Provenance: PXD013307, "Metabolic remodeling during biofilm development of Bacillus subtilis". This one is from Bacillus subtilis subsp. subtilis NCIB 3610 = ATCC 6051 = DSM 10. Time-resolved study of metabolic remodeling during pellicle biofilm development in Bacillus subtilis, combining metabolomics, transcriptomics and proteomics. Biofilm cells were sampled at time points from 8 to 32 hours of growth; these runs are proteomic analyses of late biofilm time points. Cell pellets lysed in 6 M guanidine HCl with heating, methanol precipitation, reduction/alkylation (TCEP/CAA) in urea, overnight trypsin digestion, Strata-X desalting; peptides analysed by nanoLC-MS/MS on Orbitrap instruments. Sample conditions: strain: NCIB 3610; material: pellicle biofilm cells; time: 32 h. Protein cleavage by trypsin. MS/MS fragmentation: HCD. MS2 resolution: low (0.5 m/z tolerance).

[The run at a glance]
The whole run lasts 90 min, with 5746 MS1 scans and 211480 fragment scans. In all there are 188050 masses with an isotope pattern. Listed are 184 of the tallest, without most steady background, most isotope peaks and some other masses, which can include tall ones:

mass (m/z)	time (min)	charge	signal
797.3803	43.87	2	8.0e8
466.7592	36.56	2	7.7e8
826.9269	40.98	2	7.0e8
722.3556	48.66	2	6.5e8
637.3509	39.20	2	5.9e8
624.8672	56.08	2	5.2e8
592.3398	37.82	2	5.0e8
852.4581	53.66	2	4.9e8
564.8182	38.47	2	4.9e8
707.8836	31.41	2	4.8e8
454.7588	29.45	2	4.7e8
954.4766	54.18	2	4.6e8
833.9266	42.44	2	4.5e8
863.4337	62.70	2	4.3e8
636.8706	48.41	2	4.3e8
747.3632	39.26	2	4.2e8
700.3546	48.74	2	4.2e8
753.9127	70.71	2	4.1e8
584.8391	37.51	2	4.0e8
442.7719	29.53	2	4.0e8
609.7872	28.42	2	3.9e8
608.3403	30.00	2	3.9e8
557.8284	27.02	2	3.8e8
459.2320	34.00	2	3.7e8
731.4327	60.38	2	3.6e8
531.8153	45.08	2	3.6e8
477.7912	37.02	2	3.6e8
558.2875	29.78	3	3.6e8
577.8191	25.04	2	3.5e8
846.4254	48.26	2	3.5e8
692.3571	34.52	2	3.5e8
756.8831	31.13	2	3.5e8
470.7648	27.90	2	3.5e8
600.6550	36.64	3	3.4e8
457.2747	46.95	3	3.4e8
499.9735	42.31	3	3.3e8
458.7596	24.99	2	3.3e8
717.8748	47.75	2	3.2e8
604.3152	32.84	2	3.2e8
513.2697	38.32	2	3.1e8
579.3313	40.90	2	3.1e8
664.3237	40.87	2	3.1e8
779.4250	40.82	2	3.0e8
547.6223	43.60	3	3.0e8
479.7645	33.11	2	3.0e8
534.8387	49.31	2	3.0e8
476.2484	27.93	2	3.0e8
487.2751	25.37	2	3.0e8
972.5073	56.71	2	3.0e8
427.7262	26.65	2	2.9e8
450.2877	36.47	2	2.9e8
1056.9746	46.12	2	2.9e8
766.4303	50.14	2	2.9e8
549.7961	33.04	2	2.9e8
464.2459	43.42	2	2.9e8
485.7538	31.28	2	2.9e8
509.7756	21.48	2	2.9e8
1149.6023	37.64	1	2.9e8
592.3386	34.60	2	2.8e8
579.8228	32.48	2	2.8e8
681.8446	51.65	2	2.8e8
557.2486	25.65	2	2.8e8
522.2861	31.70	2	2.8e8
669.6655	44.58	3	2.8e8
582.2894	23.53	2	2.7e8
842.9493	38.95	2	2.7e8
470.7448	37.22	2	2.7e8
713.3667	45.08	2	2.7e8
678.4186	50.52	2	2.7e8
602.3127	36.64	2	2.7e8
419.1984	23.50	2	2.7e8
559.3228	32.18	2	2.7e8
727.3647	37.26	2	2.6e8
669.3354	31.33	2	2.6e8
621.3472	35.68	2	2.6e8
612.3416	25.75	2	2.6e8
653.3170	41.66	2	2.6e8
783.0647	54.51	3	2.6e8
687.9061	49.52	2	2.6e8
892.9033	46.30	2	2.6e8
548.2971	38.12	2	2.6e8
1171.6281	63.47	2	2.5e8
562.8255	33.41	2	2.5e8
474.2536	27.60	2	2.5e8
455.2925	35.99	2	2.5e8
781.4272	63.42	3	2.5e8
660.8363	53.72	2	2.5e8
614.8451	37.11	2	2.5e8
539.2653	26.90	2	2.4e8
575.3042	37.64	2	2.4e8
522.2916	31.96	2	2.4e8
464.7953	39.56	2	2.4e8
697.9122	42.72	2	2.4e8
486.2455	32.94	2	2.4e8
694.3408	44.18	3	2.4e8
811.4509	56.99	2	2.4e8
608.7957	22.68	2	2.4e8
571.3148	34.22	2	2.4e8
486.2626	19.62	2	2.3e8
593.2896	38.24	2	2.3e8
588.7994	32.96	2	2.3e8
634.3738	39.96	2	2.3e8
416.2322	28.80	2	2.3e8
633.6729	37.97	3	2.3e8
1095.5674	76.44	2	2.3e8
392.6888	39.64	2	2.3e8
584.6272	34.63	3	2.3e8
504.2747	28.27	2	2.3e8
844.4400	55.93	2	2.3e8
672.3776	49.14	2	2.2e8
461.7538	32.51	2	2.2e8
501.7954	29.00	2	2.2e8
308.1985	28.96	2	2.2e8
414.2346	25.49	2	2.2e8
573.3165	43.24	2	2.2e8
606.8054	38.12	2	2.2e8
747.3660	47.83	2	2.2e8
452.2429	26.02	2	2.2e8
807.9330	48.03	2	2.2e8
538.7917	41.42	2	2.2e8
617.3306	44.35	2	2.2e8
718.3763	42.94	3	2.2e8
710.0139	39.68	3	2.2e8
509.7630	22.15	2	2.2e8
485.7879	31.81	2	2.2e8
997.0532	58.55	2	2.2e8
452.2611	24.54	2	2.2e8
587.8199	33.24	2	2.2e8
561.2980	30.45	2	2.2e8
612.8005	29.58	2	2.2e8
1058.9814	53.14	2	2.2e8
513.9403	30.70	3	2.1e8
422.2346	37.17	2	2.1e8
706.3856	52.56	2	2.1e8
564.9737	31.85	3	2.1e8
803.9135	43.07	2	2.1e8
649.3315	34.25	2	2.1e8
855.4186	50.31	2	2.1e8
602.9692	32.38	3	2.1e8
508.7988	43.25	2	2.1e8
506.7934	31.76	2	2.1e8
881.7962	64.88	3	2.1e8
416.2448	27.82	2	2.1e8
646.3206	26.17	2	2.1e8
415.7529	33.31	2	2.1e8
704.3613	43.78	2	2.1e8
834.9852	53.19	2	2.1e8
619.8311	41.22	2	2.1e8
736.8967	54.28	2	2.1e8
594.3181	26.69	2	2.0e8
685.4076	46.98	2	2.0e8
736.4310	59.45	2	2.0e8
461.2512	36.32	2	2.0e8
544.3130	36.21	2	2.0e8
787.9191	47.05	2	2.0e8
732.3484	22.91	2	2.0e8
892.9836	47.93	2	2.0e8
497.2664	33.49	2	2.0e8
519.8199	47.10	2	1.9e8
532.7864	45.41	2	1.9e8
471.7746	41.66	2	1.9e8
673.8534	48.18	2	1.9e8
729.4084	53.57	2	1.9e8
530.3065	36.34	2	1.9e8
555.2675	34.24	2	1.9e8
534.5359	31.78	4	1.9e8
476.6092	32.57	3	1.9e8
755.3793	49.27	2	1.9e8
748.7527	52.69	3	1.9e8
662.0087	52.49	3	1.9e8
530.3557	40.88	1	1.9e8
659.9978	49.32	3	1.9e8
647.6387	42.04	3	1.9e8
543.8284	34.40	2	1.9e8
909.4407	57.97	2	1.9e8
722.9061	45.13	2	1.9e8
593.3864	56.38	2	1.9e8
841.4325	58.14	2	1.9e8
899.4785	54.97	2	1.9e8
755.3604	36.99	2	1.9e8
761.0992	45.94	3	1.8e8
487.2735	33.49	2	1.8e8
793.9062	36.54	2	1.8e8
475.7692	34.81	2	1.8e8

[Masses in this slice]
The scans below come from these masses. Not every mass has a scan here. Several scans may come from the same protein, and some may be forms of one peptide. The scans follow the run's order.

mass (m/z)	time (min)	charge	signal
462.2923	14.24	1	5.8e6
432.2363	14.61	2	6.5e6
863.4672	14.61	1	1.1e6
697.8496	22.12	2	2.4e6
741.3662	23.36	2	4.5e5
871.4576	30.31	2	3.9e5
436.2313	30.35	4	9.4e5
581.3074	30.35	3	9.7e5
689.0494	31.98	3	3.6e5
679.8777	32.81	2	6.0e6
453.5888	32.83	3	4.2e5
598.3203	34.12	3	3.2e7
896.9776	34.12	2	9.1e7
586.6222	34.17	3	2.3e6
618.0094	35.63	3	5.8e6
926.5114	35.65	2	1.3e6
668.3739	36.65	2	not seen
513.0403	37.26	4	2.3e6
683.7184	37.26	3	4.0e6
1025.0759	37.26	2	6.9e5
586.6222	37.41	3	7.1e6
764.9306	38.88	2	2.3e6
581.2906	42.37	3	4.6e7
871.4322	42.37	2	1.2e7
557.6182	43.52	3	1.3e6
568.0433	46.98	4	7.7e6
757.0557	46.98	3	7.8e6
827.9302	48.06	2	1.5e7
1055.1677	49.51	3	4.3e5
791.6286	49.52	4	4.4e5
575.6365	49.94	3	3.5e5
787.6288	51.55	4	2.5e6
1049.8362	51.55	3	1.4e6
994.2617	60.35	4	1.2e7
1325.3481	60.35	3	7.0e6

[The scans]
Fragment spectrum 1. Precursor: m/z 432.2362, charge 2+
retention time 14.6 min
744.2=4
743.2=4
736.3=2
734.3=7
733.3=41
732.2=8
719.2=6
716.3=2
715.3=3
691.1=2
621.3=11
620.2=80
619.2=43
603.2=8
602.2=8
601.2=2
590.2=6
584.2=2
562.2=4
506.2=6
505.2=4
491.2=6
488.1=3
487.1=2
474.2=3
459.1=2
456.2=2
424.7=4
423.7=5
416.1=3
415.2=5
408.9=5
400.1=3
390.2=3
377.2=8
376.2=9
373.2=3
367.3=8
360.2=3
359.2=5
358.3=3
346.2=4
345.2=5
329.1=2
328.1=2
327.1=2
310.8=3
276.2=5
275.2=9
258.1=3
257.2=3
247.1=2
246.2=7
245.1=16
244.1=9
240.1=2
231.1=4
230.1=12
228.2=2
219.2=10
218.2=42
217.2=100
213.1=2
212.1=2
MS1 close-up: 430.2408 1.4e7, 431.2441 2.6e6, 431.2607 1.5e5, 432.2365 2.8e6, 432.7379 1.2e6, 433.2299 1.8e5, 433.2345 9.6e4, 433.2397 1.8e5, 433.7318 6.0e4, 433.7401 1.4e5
Candidates, best first:
1. MINETKK [0.98]
Identified fragments: 275.2 -> y2 | 376.2 -> y3 | 505.2 -> y4 | 619.2 -> y5 | 732.2 -> y6 | 245.1 -> b2 | 488.1 -> b4 | 257.2 -> y2-H2O | 258.1 -> y2-NH3 | 244.1 -> y4-H2O++ | 217.2 -> a2

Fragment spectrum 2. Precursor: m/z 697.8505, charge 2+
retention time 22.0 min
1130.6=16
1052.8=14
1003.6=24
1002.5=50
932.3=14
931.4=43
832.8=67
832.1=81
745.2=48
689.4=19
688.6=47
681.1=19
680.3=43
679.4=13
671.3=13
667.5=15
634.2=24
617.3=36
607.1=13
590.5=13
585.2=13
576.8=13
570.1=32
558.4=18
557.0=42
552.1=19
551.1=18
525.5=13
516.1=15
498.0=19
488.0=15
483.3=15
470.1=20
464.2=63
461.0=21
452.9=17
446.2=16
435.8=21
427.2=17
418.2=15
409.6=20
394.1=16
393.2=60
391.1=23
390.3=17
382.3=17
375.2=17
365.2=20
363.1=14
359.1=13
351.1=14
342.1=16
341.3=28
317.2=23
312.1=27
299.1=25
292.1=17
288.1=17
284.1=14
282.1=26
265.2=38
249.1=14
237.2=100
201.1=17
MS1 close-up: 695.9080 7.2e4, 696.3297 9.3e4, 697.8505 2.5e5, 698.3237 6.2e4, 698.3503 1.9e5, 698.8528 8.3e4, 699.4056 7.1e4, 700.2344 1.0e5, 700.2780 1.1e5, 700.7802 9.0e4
Candidates, best first:
1. TYQAVSGAGNEAVK [0.99]
Identified fragments: 317.2 -> y3 | 617.3 -> y6 | 745.2 -> y8 | 832.1 -> y9 | 931.4 -> y10 | 1002.5 -> y11 | 1130.6 -> y12 | 265.2 -> b2 | 393.2 -> b3 | 464.2 -> b4 | 299.1 -> y3-H2O | 671.3 -> y7-NH3 | 375.2 -> b3-H2O | 237.2 -> a2 | 365.2 -> a3 | 446.2 -> y4 or b4-H2O | 394.1 -> b3 isotope | 932.3 -> y10 isotope | 1003.6 -> y11 isotope

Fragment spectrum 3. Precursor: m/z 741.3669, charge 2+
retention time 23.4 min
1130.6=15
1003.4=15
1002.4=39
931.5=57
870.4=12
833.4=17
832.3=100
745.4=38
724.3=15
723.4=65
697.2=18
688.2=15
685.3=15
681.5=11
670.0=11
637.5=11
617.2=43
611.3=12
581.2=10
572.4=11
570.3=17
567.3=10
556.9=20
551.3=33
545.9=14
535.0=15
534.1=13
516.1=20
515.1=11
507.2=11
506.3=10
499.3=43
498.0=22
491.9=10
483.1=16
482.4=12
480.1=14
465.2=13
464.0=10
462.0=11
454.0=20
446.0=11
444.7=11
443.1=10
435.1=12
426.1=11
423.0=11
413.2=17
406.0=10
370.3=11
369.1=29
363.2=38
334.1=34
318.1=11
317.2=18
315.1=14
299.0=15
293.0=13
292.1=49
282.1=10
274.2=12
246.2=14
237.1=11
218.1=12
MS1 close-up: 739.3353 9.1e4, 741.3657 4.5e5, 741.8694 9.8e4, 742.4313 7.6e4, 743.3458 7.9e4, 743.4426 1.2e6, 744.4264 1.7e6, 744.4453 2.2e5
Against scan 2, this peptide measures about 87.03 Da heavier. Shared peaks include that scan's y3, y6, y8, y9, y10, y11 and y12. Shifted by that mass: scan 2's b3 to 480.1 (b4 here), b4 to 551.3 (b5 here).
Candidates, best first:
1. STYQAVSGAGNEAVK [0.99]
Identified fragments: 246.2 -> y2 | 317.2 -> y3 | 617.2 -> y6 | 688.2 -> y7 | 745.4 -> y8 | 832.3 -> y9 | 931.5 -> y10 | 1002.4 -> y11 | 1130.6 -> y12 | 480.1 -> b4 | 551.3 -> b5 | 334.1 -> b3-H2O | 534.1 -> b5-NH3 | 833.4 -> y9 isotope | 1003.4 -> y11 isotope

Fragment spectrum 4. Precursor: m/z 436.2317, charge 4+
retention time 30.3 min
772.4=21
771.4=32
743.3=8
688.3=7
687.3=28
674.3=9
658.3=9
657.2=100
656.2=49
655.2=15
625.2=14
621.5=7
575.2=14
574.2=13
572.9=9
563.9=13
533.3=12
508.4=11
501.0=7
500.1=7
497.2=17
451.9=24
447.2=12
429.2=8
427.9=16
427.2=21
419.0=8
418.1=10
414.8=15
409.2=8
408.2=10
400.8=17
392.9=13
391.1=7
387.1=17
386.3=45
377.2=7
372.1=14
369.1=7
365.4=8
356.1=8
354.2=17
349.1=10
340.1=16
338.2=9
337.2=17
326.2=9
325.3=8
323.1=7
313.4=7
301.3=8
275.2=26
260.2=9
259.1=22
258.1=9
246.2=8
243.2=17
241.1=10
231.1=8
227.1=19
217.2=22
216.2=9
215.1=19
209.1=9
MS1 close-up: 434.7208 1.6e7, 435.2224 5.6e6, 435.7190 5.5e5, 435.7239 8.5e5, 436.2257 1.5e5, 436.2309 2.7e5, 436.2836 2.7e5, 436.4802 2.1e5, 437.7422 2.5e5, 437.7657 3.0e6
Candidates, best first:
1. EEIEPEIMPVKGDKK [0.99]
Identified fragments: 275.2 -> y2 | 447.2 -> y4 | 575.2 -> y5 | 674.3 -> y6 | 771.4 -> y7 | 386.3 -> y7++ | 451.9 -> y8++ | 508.4 -> y9++ | 572.9 -> y10++ | 621.5 -> y11++ | 259.1 -> b2 | 372.1 -> b3 | 501.0 -> b4 | 429.2 -> y4-H2O | 377.2 -> y7-H2O++ | 231.1 -> a2 | 258.1 -> y2-NH3 or y7+++ | 772.4 -> y7 isotope

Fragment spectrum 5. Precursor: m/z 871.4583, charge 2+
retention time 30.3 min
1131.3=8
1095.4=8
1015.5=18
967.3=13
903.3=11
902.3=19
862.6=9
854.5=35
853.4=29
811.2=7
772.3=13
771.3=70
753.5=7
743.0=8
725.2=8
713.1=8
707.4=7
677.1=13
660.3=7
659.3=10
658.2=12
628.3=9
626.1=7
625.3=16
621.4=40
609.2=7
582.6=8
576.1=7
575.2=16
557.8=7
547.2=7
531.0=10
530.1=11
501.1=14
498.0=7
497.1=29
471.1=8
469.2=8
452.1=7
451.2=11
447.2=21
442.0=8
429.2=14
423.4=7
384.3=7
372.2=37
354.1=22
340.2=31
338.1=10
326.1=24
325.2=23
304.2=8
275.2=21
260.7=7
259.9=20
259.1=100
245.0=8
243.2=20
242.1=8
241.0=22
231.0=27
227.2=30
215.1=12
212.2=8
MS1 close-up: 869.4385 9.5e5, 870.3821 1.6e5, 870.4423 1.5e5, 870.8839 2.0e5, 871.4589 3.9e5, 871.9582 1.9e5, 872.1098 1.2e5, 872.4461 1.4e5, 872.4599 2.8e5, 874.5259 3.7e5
Same neutral mass as scan 4, in a different charge state and at about the same time. Shared peaks include that scan's b2, b3, b4, y2, y4, y5, y7 and y11++.
Candidates, best first:
1. EEIEPEIMPVKGDKK [0.99]
Identified fragments: 275.2 -> y2 | 447.2 -> y4 | 575.2 -> y5 | 771.3 -> y7 | 902.3 -> y8 | 1015.5 -> y9 | 621.4 -> y11++ | 259.1 -> b2 | 372.2 -> b3 | 501.1 -> b4 | 429.2 -> y4-H2O | 753.5 -> y7-H2O | 241.0 -> b2-H2O | 354.1 -> b3-H2O | 231.0 -> a2 | 862.6 -> p-H2O++ | 576.1 -> y5 isotope | 772.3 -> y7 isotope | 903.3 -> y8 isotope

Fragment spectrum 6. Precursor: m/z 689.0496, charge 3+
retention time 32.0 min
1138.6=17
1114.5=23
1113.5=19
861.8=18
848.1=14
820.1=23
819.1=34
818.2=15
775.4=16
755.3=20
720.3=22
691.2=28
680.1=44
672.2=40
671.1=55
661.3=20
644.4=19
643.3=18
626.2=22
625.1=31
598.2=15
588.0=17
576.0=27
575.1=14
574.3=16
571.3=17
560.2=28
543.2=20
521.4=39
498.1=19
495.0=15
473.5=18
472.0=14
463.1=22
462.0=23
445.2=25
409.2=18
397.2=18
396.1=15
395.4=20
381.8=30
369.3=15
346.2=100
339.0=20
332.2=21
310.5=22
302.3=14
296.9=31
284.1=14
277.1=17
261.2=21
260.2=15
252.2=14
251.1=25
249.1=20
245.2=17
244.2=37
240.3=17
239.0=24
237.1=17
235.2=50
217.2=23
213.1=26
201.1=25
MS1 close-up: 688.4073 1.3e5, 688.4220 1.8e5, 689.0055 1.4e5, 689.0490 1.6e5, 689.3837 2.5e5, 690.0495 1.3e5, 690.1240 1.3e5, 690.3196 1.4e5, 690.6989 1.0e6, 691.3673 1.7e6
Candidates, best first:
1. GRGLHVAVVGATGAVGQQM[Oxidation]LK [0.99]
Identified fragments: 260.2 -> y2 | 332.2 -> y5++ | 720.3 -> y6 | 819.1 -> y7 | 261.2 -> b5++ | 691.2 -> b7 | 346.2 -> b7++ | 445.2 -> b9++ | 560.2 -> y11++ or b12++

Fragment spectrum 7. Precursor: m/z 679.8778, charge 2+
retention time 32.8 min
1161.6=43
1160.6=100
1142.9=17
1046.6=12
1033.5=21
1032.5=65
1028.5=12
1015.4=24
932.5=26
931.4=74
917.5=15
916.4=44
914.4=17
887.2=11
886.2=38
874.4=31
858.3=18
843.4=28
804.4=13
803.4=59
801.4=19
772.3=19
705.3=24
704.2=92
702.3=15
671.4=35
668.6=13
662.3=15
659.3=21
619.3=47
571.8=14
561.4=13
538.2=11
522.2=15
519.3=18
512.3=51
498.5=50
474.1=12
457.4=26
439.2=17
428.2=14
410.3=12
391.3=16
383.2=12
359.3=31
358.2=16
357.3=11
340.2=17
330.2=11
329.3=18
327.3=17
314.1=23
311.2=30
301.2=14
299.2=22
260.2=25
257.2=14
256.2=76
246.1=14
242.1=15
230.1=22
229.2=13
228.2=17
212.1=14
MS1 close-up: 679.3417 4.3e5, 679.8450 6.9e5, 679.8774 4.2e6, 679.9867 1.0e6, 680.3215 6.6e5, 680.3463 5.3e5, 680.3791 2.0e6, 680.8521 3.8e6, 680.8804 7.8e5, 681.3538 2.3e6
Candidates, best first:
1. VVGATGAVGQQMLK [0.99]
Identified fragments: 260.2 -> y2 | 391.3 -> y3 | 519.3 -> y4 | 704.2 -> y6 | 803.4 -> y7 | 874.4 -> y8 | 931.4 -> y9 | 1032.5 -> y10 | 1160.6 -> y12 | 256.2 -> b3 | 327.3 -> b4 | 428.2 -> b5 | 242.1 -> y2-H2O | 914.4 -> y9-NH3 | 410.3 -> b5-H2O | 538.2 -> b7-H2O | 228.2 -> a3 | 299.2 -> a4 | 705.3 -> y6 isotope | 804.4 -> y7 isotope | 932.5 -> y9 isotope | 1033.5 -> y10 isotope | 1161.6 -> y12 isotope

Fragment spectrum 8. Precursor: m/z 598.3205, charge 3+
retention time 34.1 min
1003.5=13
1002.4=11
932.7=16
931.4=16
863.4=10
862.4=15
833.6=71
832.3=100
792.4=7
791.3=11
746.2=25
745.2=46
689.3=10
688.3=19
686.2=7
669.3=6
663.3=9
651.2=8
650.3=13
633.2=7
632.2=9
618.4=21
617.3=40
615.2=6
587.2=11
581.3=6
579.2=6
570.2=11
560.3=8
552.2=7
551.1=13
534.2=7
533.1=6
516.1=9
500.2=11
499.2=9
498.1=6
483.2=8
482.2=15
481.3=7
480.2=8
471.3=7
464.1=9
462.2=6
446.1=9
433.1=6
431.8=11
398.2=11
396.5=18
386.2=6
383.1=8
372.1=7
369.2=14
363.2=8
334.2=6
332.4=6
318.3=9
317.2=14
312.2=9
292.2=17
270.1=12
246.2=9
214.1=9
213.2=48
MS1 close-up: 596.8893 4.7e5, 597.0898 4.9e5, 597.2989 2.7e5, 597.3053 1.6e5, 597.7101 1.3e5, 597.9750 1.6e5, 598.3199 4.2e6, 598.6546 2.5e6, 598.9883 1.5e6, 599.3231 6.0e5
Against scan 3, the neutral mass is about 311.22 Da heavier. Recurring here: that scan's y2, y3, y6, y7, y8, y9, y10 and y11. Shifted by that mass: that scan's b4 to 791.3 (b7 here), b5 to 862.4 (b8 here).
Candidates, best first:
1. VIVSTYQAVSGAGNEAVK [0.99]
Identified fragments: 246.2 -> y2 | 317.2 -> y3 | 446.1 -> y4 | 560.3 -> y5 | 617.3 -> y6 | 688.3 -> y7 | 745.2 -> y8 | 832.3 -> y9 | 931.4 -> y10 | 1002.4 -> y11 | 213.2 -> b2 | 312.2 -> b3 | 500.2 -> b5 | 663.3 -> b6 | 791.3 -> b7 | 862.4 -> b8 | 482.2 -> b5-H2O | 618.4 -> y6 isotope | 689.3 -> y7 isotope | 746.2 -> y8 isotope | 792.4 -> b7 isotope | 863.4 -> b8 isotope

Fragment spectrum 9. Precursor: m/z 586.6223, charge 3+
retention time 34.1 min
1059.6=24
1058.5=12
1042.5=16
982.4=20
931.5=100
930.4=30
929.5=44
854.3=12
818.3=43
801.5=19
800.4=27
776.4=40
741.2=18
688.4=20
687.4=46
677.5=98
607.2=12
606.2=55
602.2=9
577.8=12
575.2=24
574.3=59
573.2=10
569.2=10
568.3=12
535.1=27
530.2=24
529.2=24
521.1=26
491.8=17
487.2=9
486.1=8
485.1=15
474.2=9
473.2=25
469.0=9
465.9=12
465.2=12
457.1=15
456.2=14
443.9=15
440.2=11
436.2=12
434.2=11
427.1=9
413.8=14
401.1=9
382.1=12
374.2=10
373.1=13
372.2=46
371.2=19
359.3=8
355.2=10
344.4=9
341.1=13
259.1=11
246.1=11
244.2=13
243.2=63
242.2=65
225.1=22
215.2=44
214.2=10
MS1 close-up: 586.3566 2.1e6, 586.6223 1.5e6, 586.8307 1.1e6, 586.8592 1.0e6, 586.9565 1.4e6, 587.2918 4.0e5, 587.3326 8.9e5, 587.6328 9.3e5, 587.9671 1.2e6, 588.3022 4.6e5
Candidates, best first:
1. IMHM[Oxidation]PDLQVAATC[Carbamidomethyl]VR [0.75]
2. IM[Oxidation]HMPDLQVAATC[Carbamidomethyl]VR [0.25]
Too few site-determining ions to place the modification firmly.
Identified fragments, taking the likeliest candidate: 434.2 -> y3 | 535.1 -> y4 | 606.2 -> y5 | 677.5 -> y6 | 776.4 -> y7 | 382.1 -> b3 | 529.2 -> b4 | 741.2 -> b6 | 371.2 -> b6++ | 854.3 -> b7 | 982.4 -> b8 | 491.8 -> b8++ | 607.2 -> y5 isotope

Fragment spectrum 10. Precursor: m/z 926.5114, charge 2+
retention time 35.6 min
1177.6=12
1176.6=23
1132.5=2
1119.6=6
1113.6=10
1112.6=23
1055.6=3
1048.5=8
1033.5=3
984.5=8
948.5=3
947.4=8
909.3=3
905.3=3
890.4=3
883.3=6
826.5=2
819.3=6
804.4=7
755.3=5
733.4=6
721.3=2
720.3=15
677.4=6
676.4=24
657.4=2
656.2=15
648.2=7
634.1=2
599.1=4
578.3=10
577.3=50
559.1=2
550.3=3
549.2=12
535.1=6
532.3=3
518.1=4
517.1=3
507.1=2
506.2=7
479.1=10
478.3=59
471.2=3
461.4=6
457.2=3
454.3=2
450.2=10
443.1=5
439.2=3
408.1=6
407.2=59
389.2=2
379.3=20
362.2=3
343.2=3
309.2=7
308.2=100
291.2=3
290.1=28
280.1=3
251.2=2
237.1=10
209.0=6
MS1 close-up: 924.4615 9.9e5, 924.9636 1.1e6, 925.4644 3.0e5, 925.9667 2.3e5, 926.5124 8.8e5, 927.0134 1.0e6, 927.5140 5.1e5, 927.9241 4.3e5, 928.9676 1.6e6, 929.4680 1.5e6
Relative to scan 6, the neutral mass is about 213.12 Da lighter. Shared peaks include that scan's y6 and y7. Shifted by that mass: that scan's b7 to 478.3 (b5 here).
Candidates, best first:
1. GLHVAVVGATGAVGQQM[Oxidation]LK [0.95]
Identified fragments: 535.1 -> y4 | 720.3 -> y6 | 819.3 -> y7 | 890.4 -> y8 | 1048.5 -> y10 | 1119.6 -> y11 | 1176.6 -> y12 | 308.2 -> b3 | 478.3 -> b5 | 577.3 -> b6 | 676.4 -> b7 | 733.4 -> b8 | 804.4 -> b9 | 1033.5 -> b12 | 1132.5 -> b13 | 290.1 -> b3-H2O | 280.1 -> a3 | 379.3 -> a4 | 450.2 -> a5 | 407.2 -> y3 or b4 | 479.1 -> b5 isotope | 578.3 -> b6 isotope | 677.4 -> b7 isotope | 721.3 -> y6 isotope | 1177.6 -> y12 isotope

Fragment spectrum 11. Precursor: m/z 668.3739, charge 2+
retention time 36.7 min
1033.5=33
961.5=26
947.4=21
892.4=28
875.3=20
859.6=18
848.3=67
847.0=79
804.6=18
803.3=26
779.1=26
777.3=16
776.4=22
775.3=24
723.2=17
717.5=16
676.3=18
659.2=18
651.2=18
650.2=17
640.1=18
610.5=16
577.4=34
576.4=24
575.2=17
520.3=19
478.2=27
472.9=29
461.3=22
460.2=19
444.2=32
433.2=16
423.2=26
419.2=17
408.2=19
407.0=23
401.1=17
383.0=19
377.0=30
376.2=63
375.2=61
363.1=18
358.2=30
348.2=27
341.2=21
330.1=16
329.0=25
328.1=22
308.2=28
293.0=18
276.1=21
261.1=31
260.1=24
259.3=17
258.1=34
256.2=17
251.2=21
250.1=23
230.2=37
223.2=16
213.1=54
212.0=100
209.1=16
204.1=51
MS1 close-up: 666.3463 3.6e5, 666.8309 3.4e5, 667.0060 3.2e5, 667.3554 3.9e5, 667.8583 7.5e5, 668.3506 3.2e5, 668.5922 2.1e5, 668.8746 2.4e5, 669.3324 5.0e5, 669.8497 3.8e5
Relative to scan 10, this peptide measures about 516.27 Da lighter. Shared peaks include scan 10's b3, b5, b6 and b12. Shifted by that mass: scan 10's y6 to 204.1 (y2 here).
Candidates, best first:
1. GLHVAVVGATGAVGQ [0.98]
Identified fragments: 204.1 -> y2 | 308.2 -> b3 | 478.2 -> b5 | 577.4 -> b6 | 1033.5 -> b12 | 460.2 -> b5-H2O | 659.2 -> p-H2O++

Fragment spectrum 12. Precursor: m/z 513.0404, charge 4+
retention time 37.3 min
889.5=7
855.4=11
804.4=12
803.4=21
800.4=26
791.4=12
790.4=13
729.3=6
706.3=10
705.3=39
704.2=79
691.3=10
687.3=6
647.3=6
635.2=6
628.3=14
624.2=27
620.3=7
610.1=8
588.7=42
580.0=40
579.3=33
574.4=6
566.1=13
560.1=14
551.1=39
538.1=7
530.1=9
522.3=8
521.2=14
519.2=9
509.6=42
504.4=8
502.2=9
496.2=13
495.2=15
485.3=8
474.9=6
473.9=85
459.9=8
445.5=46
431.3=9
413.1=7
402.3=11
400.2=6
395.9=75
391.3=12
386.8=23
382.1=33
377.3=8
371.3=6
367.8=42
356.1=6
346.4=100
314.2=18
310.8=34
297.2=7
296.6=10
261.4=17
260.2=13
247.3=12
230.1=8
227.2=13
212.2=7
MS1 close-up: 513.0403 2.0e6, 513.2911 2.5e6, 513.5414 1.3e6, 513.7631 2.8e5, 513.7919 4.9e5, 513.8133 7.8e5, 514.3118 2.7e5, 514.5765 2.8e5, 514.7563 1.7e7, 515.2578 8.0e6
Against scan 6, this peptide measures about 15.99 Da lighter. The peaks in common include scan 6's b5++, b7, b7++, b9++ and y2. Shifted by that mass: that scan's y6 to 704.2, y7 to 803.4.
Candidates, best first:
1. GRGLHVAVVGATGAVGQQMLK [0.99]
Identified fragments: 260.2 -> y2 | 391.3 -> y3 | 519.2 -> y4 | 647.3 -> y5 | 704.2 -> y6 | 803.4 -> y7 | 402.3 -> y7++ | 521.2 -> b5 | 261.4 -> b5++ | 620.3 -> b6 | 310.8 -> b6++ | 691.3 -> b7 | 346.4 -> b7++ | 790.4 -> b8 | 395.9 -> b8++ | 889.5 -> b9 | 445.5 -> b9++ | 473.9 -> b10++ | 509.6 -> b11++ | 560.1 -> b12++ | 588.7 -> b13++ | 624.2 -> b14++ | 502.2 -> y4-NH3 | 687.3 -> y6-NH3 | 705.3 -> y6 isotope | 804.4 -> y7 isotope

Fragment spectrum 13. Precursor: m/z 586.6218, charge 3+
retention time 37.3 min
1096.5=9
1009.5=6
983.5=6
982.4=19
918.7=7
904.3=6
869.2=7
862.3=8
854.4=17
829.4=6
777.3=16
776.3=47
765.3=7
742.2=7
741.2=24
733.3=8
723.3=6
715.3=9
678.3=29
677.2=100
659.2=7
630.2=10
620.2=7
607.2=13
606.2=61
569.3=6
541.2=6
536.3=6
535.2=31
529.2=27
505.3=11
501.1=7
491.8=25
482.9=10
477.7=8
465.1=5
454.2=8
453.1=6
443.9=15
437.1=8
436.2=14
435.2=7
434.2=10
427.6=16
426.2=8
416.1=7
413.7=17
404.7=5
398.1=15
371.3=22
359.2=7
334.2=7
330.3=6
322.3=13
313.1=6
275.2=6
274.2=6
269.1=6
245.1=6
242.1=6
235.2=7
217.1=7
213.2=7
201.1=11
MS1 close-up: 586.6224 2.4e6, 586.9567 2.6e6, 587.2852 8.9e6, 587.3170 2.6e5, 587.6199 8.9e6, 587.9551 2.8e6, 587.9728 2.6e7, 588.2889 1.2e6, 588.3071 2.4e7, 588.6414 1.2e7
Candidates, best first:
1. IM[Oxidation]HMPDLQVAATC[Carbamidomethyl]VR [0.75]
2. IMHM[Oxidation]PDLQVAATC[Carbamidomethyl]VR [0.25]
Too few site-determining ions to place the modification firmly.
Identified fragments, taking the likeliest candidate: 274.2 -> y2 | 434.2 -> y3 | 535.2 -> y4 | 606.2 -> y5 | 677.2 -> y6 | 776.3 -> y7 | 904.3 -> y8 | 398.1 -> b3 | 529.2 -> b4 | 741.2 -> b6 | 371.3 -> b6++ | 854.4 -> b7 | 427.6 -> b7++ | 982.4 -> b8 | 491.8 -> b8++ | 541.2 -> b9++ | 416.1 -> y3-H2O | 723.3 -> b6-H2O | 536.3 -> y4 isotope | 607.2 -> y5 isotope | 678.3 -> y6 isotope | 742.2 -> b6 isotope | 777.3 -> y7 isotope | 983.5 -> b8 isotope

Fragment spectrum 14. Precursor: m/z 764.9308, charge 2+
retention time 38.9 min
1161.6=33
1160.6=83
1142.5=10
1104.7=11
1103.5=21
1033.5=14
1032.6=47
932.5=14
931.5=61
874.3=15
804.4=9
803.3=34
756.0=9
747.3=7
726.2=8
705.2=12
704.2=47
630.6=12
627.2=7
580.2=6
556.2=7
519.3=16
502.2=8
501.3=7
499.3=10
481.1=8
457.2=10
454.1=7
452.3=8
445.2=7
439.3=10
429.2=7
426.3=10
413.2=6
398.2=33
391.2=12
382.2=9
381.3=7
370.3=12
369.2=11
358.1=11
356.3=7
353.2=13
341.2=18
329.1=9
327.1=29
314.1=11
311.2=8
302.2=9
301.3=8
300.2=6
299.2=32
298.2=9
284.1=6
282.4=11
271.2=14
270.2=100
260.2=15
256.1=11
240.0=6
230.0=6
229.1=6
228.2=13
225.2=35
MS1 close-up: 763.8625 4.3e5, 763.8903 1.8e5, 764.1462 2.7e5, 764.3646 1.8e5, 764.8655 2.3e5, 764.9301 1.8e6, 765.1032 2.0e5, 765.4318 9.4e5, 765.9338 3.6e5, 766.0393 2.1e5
Compared with scan 7, the neutral mass is about 170.11 Da heavier. Shared peaks include that scan's y3, y4, y6, y7, y8, y9, y10 and y12. Moved by the same mass: that scan's b3 to 426.3 (b5 here).
Candidates, best first:
1. VAVVGATGAVGQQMLK [0.99]
Identified fragments: 260.2 -> y2 | 391.2 -> y3 | 519.3 -> y4 | 704.2 -> y6 | 803.3 -> y7 | 874.3 -> y8 | 931.5 -> y9 | 1032.6 -> y10 | 1103.5 -> y11 | 1160.6 -> y12 | 630.6 -> y13++ | 270.2 -> b3 | 369.2 -> b4 | 426.3 -> b5 | 501.3 -> y4-H2O | 502.2 -> y4-NH3 | 580.2 -> b7-H2O | 341.2 -> a4 | 398.2 -> a5 | 756.0 -> p-H2O++ | 705.2 -> y6 isotope | 804.4 -> y7 isotope | 932.5 -> y9 isotope | 1033.5 -> y10 isotope | 1161.6 -> y12 isotope

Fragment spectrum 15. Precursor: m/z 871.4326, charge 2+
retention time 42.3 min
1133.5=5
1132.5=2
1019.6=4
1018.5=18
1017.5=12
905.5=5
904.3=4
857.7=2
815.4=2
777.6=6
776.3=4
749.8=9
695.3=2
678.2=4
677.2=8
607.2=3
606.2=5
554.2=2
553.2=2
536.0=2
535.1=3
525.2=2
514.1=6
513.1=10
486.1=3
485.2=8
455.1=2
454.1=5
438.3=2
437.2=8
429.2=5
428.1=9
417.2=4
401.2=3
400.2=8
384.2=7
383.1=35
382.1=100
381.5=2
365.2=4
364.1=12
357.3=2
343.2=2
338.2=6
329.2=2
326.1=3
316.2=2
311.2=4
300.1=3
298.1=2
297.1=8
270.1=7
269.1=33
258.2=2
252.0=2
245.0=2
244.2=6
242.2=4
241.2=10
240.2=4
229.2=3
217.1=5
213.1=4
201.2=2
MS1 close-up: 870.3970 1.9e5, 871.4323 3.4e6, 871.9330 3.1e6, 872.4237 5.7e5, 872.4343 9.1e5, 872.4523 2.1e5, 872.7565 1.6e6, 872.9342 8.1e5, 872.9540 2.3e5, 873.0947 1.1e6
Candidates, best first:
1. IMHMPDLQVAATC[Carbamidomethyl]VR [0.99]
Identified fragments: 535.1 -> y4 | 606.2 -> y5 | 677.2 -> y6 | 776.3 -> y7 | 904.3 -> y8 | 1017.5 -> y9 | 1132.5 -> y10 | 749.8 -> y13++ | 382.1 -> b3 | 513.1 -> b4 | 417.2 -> y3-NH3 | 364.1 -> b3-H2O | 217.1 -> a2 | 485.2 -> a4 | 365.2 -> b3-H2O isotope | 383.1 -> b3 isotope | 678.2 -> y6 isotope

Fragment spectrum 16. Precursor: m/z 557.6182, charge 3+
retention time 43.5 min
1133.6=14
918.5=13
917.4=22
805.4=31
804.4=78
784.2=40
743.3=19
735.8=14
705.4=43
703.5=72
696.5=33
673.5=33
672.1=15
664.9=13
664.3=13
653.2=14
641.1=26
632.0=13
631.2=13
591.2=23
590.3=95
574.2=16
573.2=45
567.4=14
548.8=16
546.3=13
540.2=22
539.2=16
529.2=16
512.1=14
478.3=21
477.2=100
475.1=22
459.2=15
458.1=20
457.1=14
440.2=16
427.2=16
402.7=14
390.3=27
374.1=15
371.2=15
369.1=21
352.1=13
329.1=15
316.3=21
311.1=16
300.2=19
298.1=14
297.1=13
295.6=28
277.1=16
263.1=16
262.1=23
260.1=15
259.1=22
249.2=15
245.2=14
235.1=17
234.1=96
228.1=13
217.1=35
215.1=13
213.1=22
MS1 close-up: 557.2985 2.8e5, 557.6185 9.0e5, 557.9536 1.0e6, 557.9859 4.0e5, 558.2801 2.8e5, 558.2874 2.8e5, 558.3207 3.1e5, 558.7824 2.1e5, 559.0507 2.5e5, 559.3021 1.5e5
Candidates, best first:
1. NFEM[Oxidation]DTLTLLSSKR [0.99]
Identified fragments: 390.3 -> y3 | 477.2 -> y4 | 590.3 -> y5 | 295.6 -> y5++ | 703.5 -> y6 | 804.4 -> y7 | 402.7 -> y7++ | 917.4 -> y8 | 1133.6 -> y10 | 567.4 -> y10++ | 705.4 -> y12++ | 262.1 -> b2 | 653.2 -> b5 | 696.5 -> y12-H2O++ | 374.1 -> b3-NH3 | 234.1 -> a2 | 641.1 -> y11++ or b11++ | 478.3 -> y4 isotope | 591.2 -> y5 isotope | 805.4 -> y7 isotope | 918.5 -> y8 isotope

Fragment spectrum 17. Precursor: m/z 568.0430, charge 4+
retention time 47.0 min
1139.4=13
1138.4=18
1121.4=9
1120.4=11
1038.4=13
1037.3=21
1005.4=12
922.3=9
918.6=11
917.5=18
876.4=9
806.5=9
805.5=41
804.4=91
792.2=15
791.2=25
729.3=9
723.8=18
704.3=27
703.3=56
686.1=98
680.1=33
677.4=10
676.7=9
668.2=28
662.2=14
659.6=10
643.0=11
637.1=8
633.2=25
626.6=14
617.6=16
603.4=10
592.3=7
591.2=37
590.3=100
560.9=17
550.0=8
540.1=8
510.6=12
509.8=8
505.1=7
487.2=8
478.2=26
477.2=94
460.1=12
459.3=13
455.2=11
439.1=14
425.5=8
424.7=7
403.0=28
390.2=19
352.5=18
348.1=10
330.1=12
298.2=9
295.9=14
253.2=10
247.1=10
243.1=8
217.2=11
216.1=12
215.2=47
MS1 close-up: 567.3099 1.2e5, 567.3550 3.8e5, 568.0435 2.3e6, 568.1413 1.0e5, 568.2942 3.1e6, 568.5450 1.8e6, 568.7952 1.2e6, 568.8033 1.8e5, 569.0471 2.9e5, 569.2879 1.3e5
Against scan 16, the neutral mass is about 598.31 Da heavier. Recurring here: that scan's y3, y4, y5, y6, y7 and y8.
Candidates, best first:
1. TLEDRNFEMDTLTLLSSKR [0.99]
Identified fragments: 390.2 -> y3 | 477.2 -> y4 | 590.3 -> y5 | 703.3 -> y6 | 804.4 -> y7 | 917.5 -> y8 | 509.8 -> y9++ | 686.1 -> y17+++ | 215.2 -> b2 | 729.3 -> b6 | 876.4 -> b7 | 1005.4 -> b8 | 676.7 -> b11++ | 478.2 -> y4 isotope | 591.2 -> y5 isotope | 704.3 -> y6 isotope | 805.5 -> y7 isotope | 918.6 -> y8 isotope

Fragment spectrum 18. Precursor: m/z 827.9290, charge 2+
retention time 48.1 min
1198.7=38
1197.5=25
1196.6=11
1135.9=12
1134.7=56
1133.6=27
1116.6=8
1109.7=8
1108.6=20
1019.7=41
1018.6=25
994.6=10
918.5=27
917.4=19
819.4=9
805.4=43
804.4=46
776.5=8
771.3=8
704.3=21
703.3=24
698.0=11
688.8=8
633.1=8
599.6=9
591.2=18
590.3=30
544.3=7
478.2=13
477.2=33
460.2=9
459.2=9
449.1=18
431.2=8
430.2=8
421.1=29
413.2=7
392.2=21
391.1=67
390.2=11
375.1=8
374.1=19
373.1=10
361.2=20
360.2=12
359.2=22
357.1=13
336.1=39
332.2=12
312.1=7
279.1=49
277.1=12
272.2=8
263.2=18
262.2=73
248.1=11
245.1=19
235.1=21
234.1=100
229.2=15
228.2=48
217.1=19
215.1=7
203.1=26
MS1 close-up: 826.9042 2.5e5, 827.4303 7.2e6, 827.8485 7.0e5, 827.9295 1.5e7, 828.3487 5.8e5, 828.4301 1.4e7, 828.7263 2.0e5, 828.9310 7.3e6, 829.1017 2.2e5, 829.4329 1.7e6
Compared with scan 16, the neutral mass is about 15.99 Da lighter. Shared peaks include that scan's b2, y3, y4, y5, y6, y7, y8 and y10.
Candidates, best first:
1. NFEMDTLTLLSSKR [0.99]
Identified fragments: 390.2 -> y3 | 477.2 -> y4 | 590.3 -> y5 | 703.3 -> y6 | 804.4 -> y7 | 917.4 -> y8 | 1018.6 -> y9 | 1133.6 -> y10 | 771.3 -> y13++ | 262.2 -> b2 | 391.1 -> b3 | 1116.6 -> y10-NH3 | 373.1 -> b3-H2O | 374.1 -> b3-NH3 | 234.1 -> a2 | 459.2 -> y4-H2O or y8++ | 392.2 -> b3 isotope | 478.2 -> y4 isotope

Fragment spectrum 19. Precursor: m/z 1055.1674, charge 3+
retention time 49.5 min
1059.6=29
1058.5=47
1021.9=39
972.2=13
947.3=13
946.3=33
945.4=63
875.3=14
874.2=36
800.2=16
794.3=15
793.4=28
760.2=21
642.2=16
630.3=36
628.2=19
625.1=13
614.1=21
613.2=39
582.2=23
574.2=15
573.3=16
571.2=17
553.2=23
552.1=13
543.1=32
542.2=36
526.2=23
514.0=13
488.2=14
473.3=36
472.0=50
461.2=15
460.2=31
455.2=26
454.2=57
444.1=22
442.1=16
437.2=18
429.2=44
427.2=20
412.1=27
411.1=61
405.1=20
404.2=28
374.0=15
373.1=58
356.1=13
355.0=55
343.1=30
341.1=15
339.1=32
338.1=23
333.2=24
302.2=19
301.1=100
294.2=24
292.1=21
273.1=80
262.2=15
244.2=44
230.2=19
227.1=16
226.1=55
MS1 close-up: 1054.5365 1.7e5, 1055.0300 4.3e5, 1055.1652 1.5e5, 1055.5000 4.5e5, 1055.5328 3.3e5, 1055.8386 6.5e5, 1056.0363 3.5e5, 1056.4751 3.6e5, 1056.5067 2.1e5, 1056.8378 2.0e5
Candidates, best first:
1. HYQIAFNAIPQIDKFQDNGYTFEEM[Oxidation]K [0.99]
Identified fragments: 294.2 -> y2 | 552.1 -> y4 | 800.2 -> y6 | 301.1 -> b2 | 429.2 -> b3 | 542.2 -> b4 | 613.2 -> b5 | 760.2 -> b6 | 945.4 -> b8 | 473.3 -> b8++ | 1058.5 -> b9 | 411.1 -> b3-H2O | 273.1 -> a2 | 614.1 -> b5 isotope | 946.3 -> b8 isotope | 1059.6 -> b9 isotope

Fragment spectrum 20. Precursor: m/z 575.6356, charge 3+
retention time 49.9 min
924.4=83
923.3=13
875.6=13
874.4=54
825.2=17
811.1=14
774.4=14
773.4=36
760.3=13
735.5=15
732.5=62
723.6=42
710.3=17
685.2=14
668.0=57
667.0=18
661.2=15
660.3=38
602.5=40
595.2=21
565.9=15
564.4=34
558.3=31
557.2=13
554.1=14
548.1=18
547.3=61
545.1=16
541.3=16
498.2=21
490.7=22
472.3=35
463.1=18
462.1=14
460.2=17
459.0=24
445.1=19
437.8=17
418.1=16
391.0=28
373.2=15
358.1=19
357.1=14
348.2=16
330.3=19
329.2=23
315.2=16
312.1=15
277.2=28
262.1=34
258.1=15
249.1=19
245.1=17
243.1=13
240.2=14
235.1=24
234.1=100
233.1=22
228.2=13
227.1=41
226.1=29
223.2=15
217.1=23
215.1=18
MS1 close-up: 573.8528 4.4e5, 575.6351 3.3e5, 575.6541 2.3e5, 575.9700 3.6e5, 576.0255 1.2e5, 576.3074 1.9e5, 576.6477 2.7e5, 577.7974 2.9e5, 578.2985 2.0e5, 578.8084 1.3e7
Candidates, best first: no reliable match

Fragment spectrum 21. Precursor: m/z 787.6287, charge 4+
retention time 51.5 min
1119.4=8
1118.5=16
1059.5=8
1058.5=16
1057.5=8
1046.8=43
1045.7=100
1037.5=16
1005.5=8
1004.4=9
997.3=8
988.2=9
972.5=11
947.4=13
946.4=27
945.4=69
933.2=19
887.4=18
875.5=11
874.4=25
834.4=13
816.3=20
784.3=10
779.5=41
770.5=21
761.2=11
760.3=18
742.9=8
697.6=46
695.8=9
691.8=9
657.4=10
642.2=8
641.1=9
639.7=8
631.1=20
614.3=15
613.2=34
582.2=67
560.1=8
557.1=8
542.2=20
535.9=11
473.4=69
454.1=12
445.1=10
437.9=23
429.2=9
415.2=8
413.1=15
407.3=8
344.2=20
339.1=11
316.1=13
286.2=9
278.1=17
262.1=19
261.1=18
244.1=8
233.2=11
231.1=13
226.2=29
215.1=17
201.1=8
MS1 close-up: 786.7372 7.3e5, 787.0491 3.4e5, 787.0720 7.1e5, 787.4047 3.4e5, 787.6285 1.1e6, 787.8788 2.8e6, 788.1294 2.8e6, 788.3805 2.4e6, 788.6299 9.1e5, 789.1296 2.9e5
Compared with scan 19, this peptide measures about 15.99 Da lighter. The peaks in common include that scan's b3, b4, b5, b6, b8, b8++ and b9. Moved by the same mass: scan 19's y2 to 278.1, y6 to 784.3.
Candidates, best first:
1. HYQIAFNAIPQIDKFQDNGYTFEEMK [0.99]
Identified fragments: 278.1 -> y2 | 407.3 -> y3 | 784.3 -> y6 | 947.4 -> y7 | 1004.4 -> y8 | 1118.5 -> y9 | 933.2 -> y15++ | 997.3 -> y16++ | 1045.7 -> y17++ | 697.6 -> y17+++ | 429.2 -> b3 | 215.1 -> b3++ | 542.2 -> b4 | 613.2 -> b5 | 760.3 -> b6 | 874.4 -> b7 | 437.9 -> b7++ | 945.4 -> b8 | 473.4 -> b8++ | 1058.5 -> b9 | 614.3 -> b5 isotope | 761.2 -> b6 isotope | 875.5 -> b7 isotope | 946.4 -> b8 isotope | 1059.5 -> b9 isotope | 1119.4 -> y9 isotope

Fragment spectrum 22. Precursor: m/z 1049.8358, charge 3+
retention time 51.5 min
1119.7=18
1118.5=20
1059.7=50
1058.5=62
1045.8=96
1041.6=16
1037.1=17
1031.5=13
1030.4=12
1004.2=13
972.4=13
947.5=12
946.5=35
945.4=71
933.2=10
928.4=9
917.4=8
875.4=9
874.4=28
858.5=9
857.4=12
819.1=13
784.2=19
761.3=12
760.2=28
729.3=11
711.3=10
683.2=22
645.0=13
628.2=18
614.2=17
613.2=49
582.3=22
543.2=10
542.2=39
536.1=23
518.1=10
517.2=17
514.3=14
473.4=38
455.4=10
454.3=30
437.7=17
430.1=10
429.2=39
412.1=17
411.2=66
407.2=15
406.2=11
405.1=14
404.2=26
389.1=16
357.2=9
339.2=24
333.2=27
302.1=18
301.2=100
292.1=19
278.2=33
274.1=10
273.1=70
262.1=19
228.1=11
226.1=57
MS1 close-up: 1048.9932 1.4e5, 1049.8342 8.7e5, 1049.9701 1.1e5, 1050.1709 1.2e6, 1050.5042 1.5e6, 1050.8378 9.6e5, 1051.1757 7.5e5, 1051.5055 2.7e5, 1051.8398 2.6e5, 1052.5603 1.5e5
The same neutral mass as scan 21, in a different charge state and at about the same time. Shared peaks include that scan's b8++, b9, y2, y3, y6, y9, y15++ and y17++.
Candidates, best first:
1. HYQIAFNAIPQIDKFQDNGYTFEEMK [0.99]
Identified fragments: 278.2 -> y2 | 407.2 -> y3 | 536.1 -> y4 | 683.2 -> y5 | 784.2 -> y6 | 1118.5 -> y9 | 819.1 -> y13++ | 933.2 -> y15++ | 1045.8 -> y17++ | 301.2 -> b2 | 429.2 -> b3 | 542.2 -> b4 | 613.2 -> b5 | 760.2 -> b6 | 874.4 -> b7 | 437.7 -> b7++ | 945.4 -> b8 | 473.4 -> b8++ | 1058.5 -> b9 | 389.1 -> y3-H2O | 411.2 -> b3-H2O | 857.4 -> b7-NH3 | 928.4 -> b8-NH3 | 273.1 -> a2 | 1004.2 -> y8 or y25+++ | 412.1 -> b3-H2O isotope | 430.1 -> b3 isotope | 543.2 -> b4 isotope | 614.2 -> b5 isotope | 761.3 -> b6 isotope | 875.4 -> b7 isotope | 946.5 -> b8 isotope | 1059.7 -> b9 isotope | 1119.7 -> y9 isotope

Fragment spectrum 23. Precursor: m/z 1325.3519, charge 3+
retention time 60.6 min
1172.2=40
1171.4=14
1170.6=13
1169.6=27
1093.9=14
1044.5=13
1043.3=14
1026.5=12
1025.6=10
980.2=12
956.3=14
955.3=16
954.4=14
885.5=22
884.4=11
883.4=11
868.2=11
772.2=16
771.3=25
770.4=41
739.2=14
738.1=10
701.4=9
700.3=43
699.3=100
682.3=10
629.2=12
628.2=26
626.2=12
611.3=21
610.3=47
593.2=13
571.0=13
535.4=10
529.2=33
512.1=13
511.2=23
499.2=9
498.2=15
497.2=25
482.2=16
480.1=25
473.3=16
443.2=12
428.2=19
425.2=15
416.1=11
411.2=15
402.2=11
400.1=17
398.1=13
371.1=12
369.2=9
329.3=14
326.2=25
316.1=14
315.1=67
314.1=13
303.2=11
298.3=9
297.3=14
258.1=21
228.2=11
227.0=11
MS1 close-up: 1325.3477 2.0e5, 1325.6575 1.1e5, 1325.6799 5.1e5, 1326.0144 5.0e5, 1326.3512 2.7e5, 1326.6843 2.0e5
Candidates, best first:
1. GQELTVQEASPESFEGVNIALFSAGGSVSQALAPEAVKR [0.99]
Identified fragments: 303.2 -> y2 | 402.2 -> y3 | 473.3 -> y4 | 699.3 -> y6 | 770.4 -> y7 | 883.4 -> y8 | 1169.6 -> y11 | 980.2 -> y20++ | 1093.9 -> y22++ | 315.1 -> b3 | 428.2 -> b4 | 529.2 -> b5 | 628.2 -> b6 | 885.5 -> b8 | 682.3 -> y6-NH3 | 511.2 -> b5-H2O | 610.3 -> b6-H2O | 1026.5 -> b10-NH3 | 629.2 -> b6 isotope | 700.3 -> y6 isotope | 771.3 -> y7 isotope | 1170.6 -> y11 isotope

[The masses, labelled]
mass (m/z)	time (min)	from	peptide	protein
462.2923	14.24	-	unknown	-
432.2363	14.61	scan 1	MINETKK	asd
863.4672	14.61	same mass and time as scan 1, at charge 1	MINETKK	asd
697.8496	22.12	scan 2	TYQAVSGAGNEAVK	asd
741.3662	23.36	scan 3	STYQAVSGAGNEAVK	asd
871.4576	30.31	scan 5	EEIEPEIMPVKGDKK	asd
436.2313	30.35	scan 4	EEIEPEIMPVKGDKK	asd
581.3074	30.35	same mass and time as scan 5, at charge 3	EEIEPEIMPVKGDKK	asd
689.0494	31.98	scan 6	GRGLHVAVVGATGAVGQQM[Oxidation]LK	asd
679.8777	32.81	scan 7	VVGATGAVGQQMLK	asd
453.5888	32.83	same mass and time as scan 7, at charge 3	VVGATGAVGQQMLK	asd
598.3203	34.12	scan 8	VIVSTYQAVSGAGNEAVK	asd
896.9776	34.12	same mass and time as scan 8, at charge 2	VIVSTYQAVSGAGNEAVK	asd
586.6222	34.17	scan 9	IMHM[Oxidation]PDLQVAATC[Carbamidomethyl]VR (site uncertain)	asd
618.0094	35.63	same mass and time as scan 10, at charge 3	GLHVAVVGATGAVGQQM[Oxidation]LK	asd
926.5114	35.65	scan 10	GLHVAVVGATGAVGQQM[Oxidation]LK	asd
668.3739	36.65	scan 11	GLHVAVVGATGAVGQ	asd
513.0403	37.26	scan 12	GRGLHVAVVGATGAVGQQMLK	asd
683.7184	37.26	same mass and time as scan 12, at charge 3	GRGLHVAVVGATGAVGQQMLK	asd
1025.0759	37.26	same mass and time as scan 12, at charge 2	GRGLHVAVVGATGAVGQQMLK	asd
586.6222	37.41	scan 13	IM[Oxidation]HMPDLQVAATC[Carbamidomethyl]VR (site uncertain)	asd
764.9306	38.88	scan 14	VAVVGATGAVGQQMLK	asd
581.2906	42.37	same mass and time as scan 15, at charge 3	IMHMPDLQVAATC[Carbamidomethyl]VR	asd
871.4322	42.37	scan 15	IMHMPDLQVAATC[Carbamidomethyl]VR	asd
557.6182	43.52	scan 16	NFEM[Oxidation]DTLTLLSSKR	asd
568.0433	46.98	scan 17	TLEDRNFEMDTLTLLSSKR	asd
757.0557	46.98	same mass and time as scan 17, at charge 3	TLEDRNFEMDTLTLLSSKR	asd
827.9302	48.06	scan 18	NFEMDTLTLLSSKR	asd
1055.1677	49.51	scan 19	HYQIAFNAIPQIDKFQDNGYTFEEM[Oxidation]K	asd
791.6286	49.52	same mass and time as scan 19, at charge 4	HYQIAFNAIPQIDKFQDNGYTFEEM[Oxidation]K	asd
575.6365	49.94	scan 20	unknown	-
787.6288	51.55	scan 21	HYQIAFNAIPQIDKFQDNGYTFEEMK	asd
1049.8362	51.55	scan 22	HYQIAFNAIPQIDKFQDNGYTFEEMK	asd
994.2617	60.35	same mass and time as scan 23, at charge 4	GQELTVQEASPESFEGVNIALFSAGGSVSQALAPEAVKR	asd
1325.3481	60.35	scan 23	GQELTVQEASPESFEGVNIALFSAGGSVSQALAPEAVKR	asd

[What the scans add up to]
- Scans 1, 2, 3, 4, 5, 6, 7, 8, 9, 10, 11, 12, 13, 14, 15, 16, 17, 18, 19, 21, 22 and 23: 15 peptides of Aspartate-semialdehyde dehydrogenase (asd, Q04797). These scans cover residues 2-41, 51-89, 151-168 and 181-243 of its 346 residues.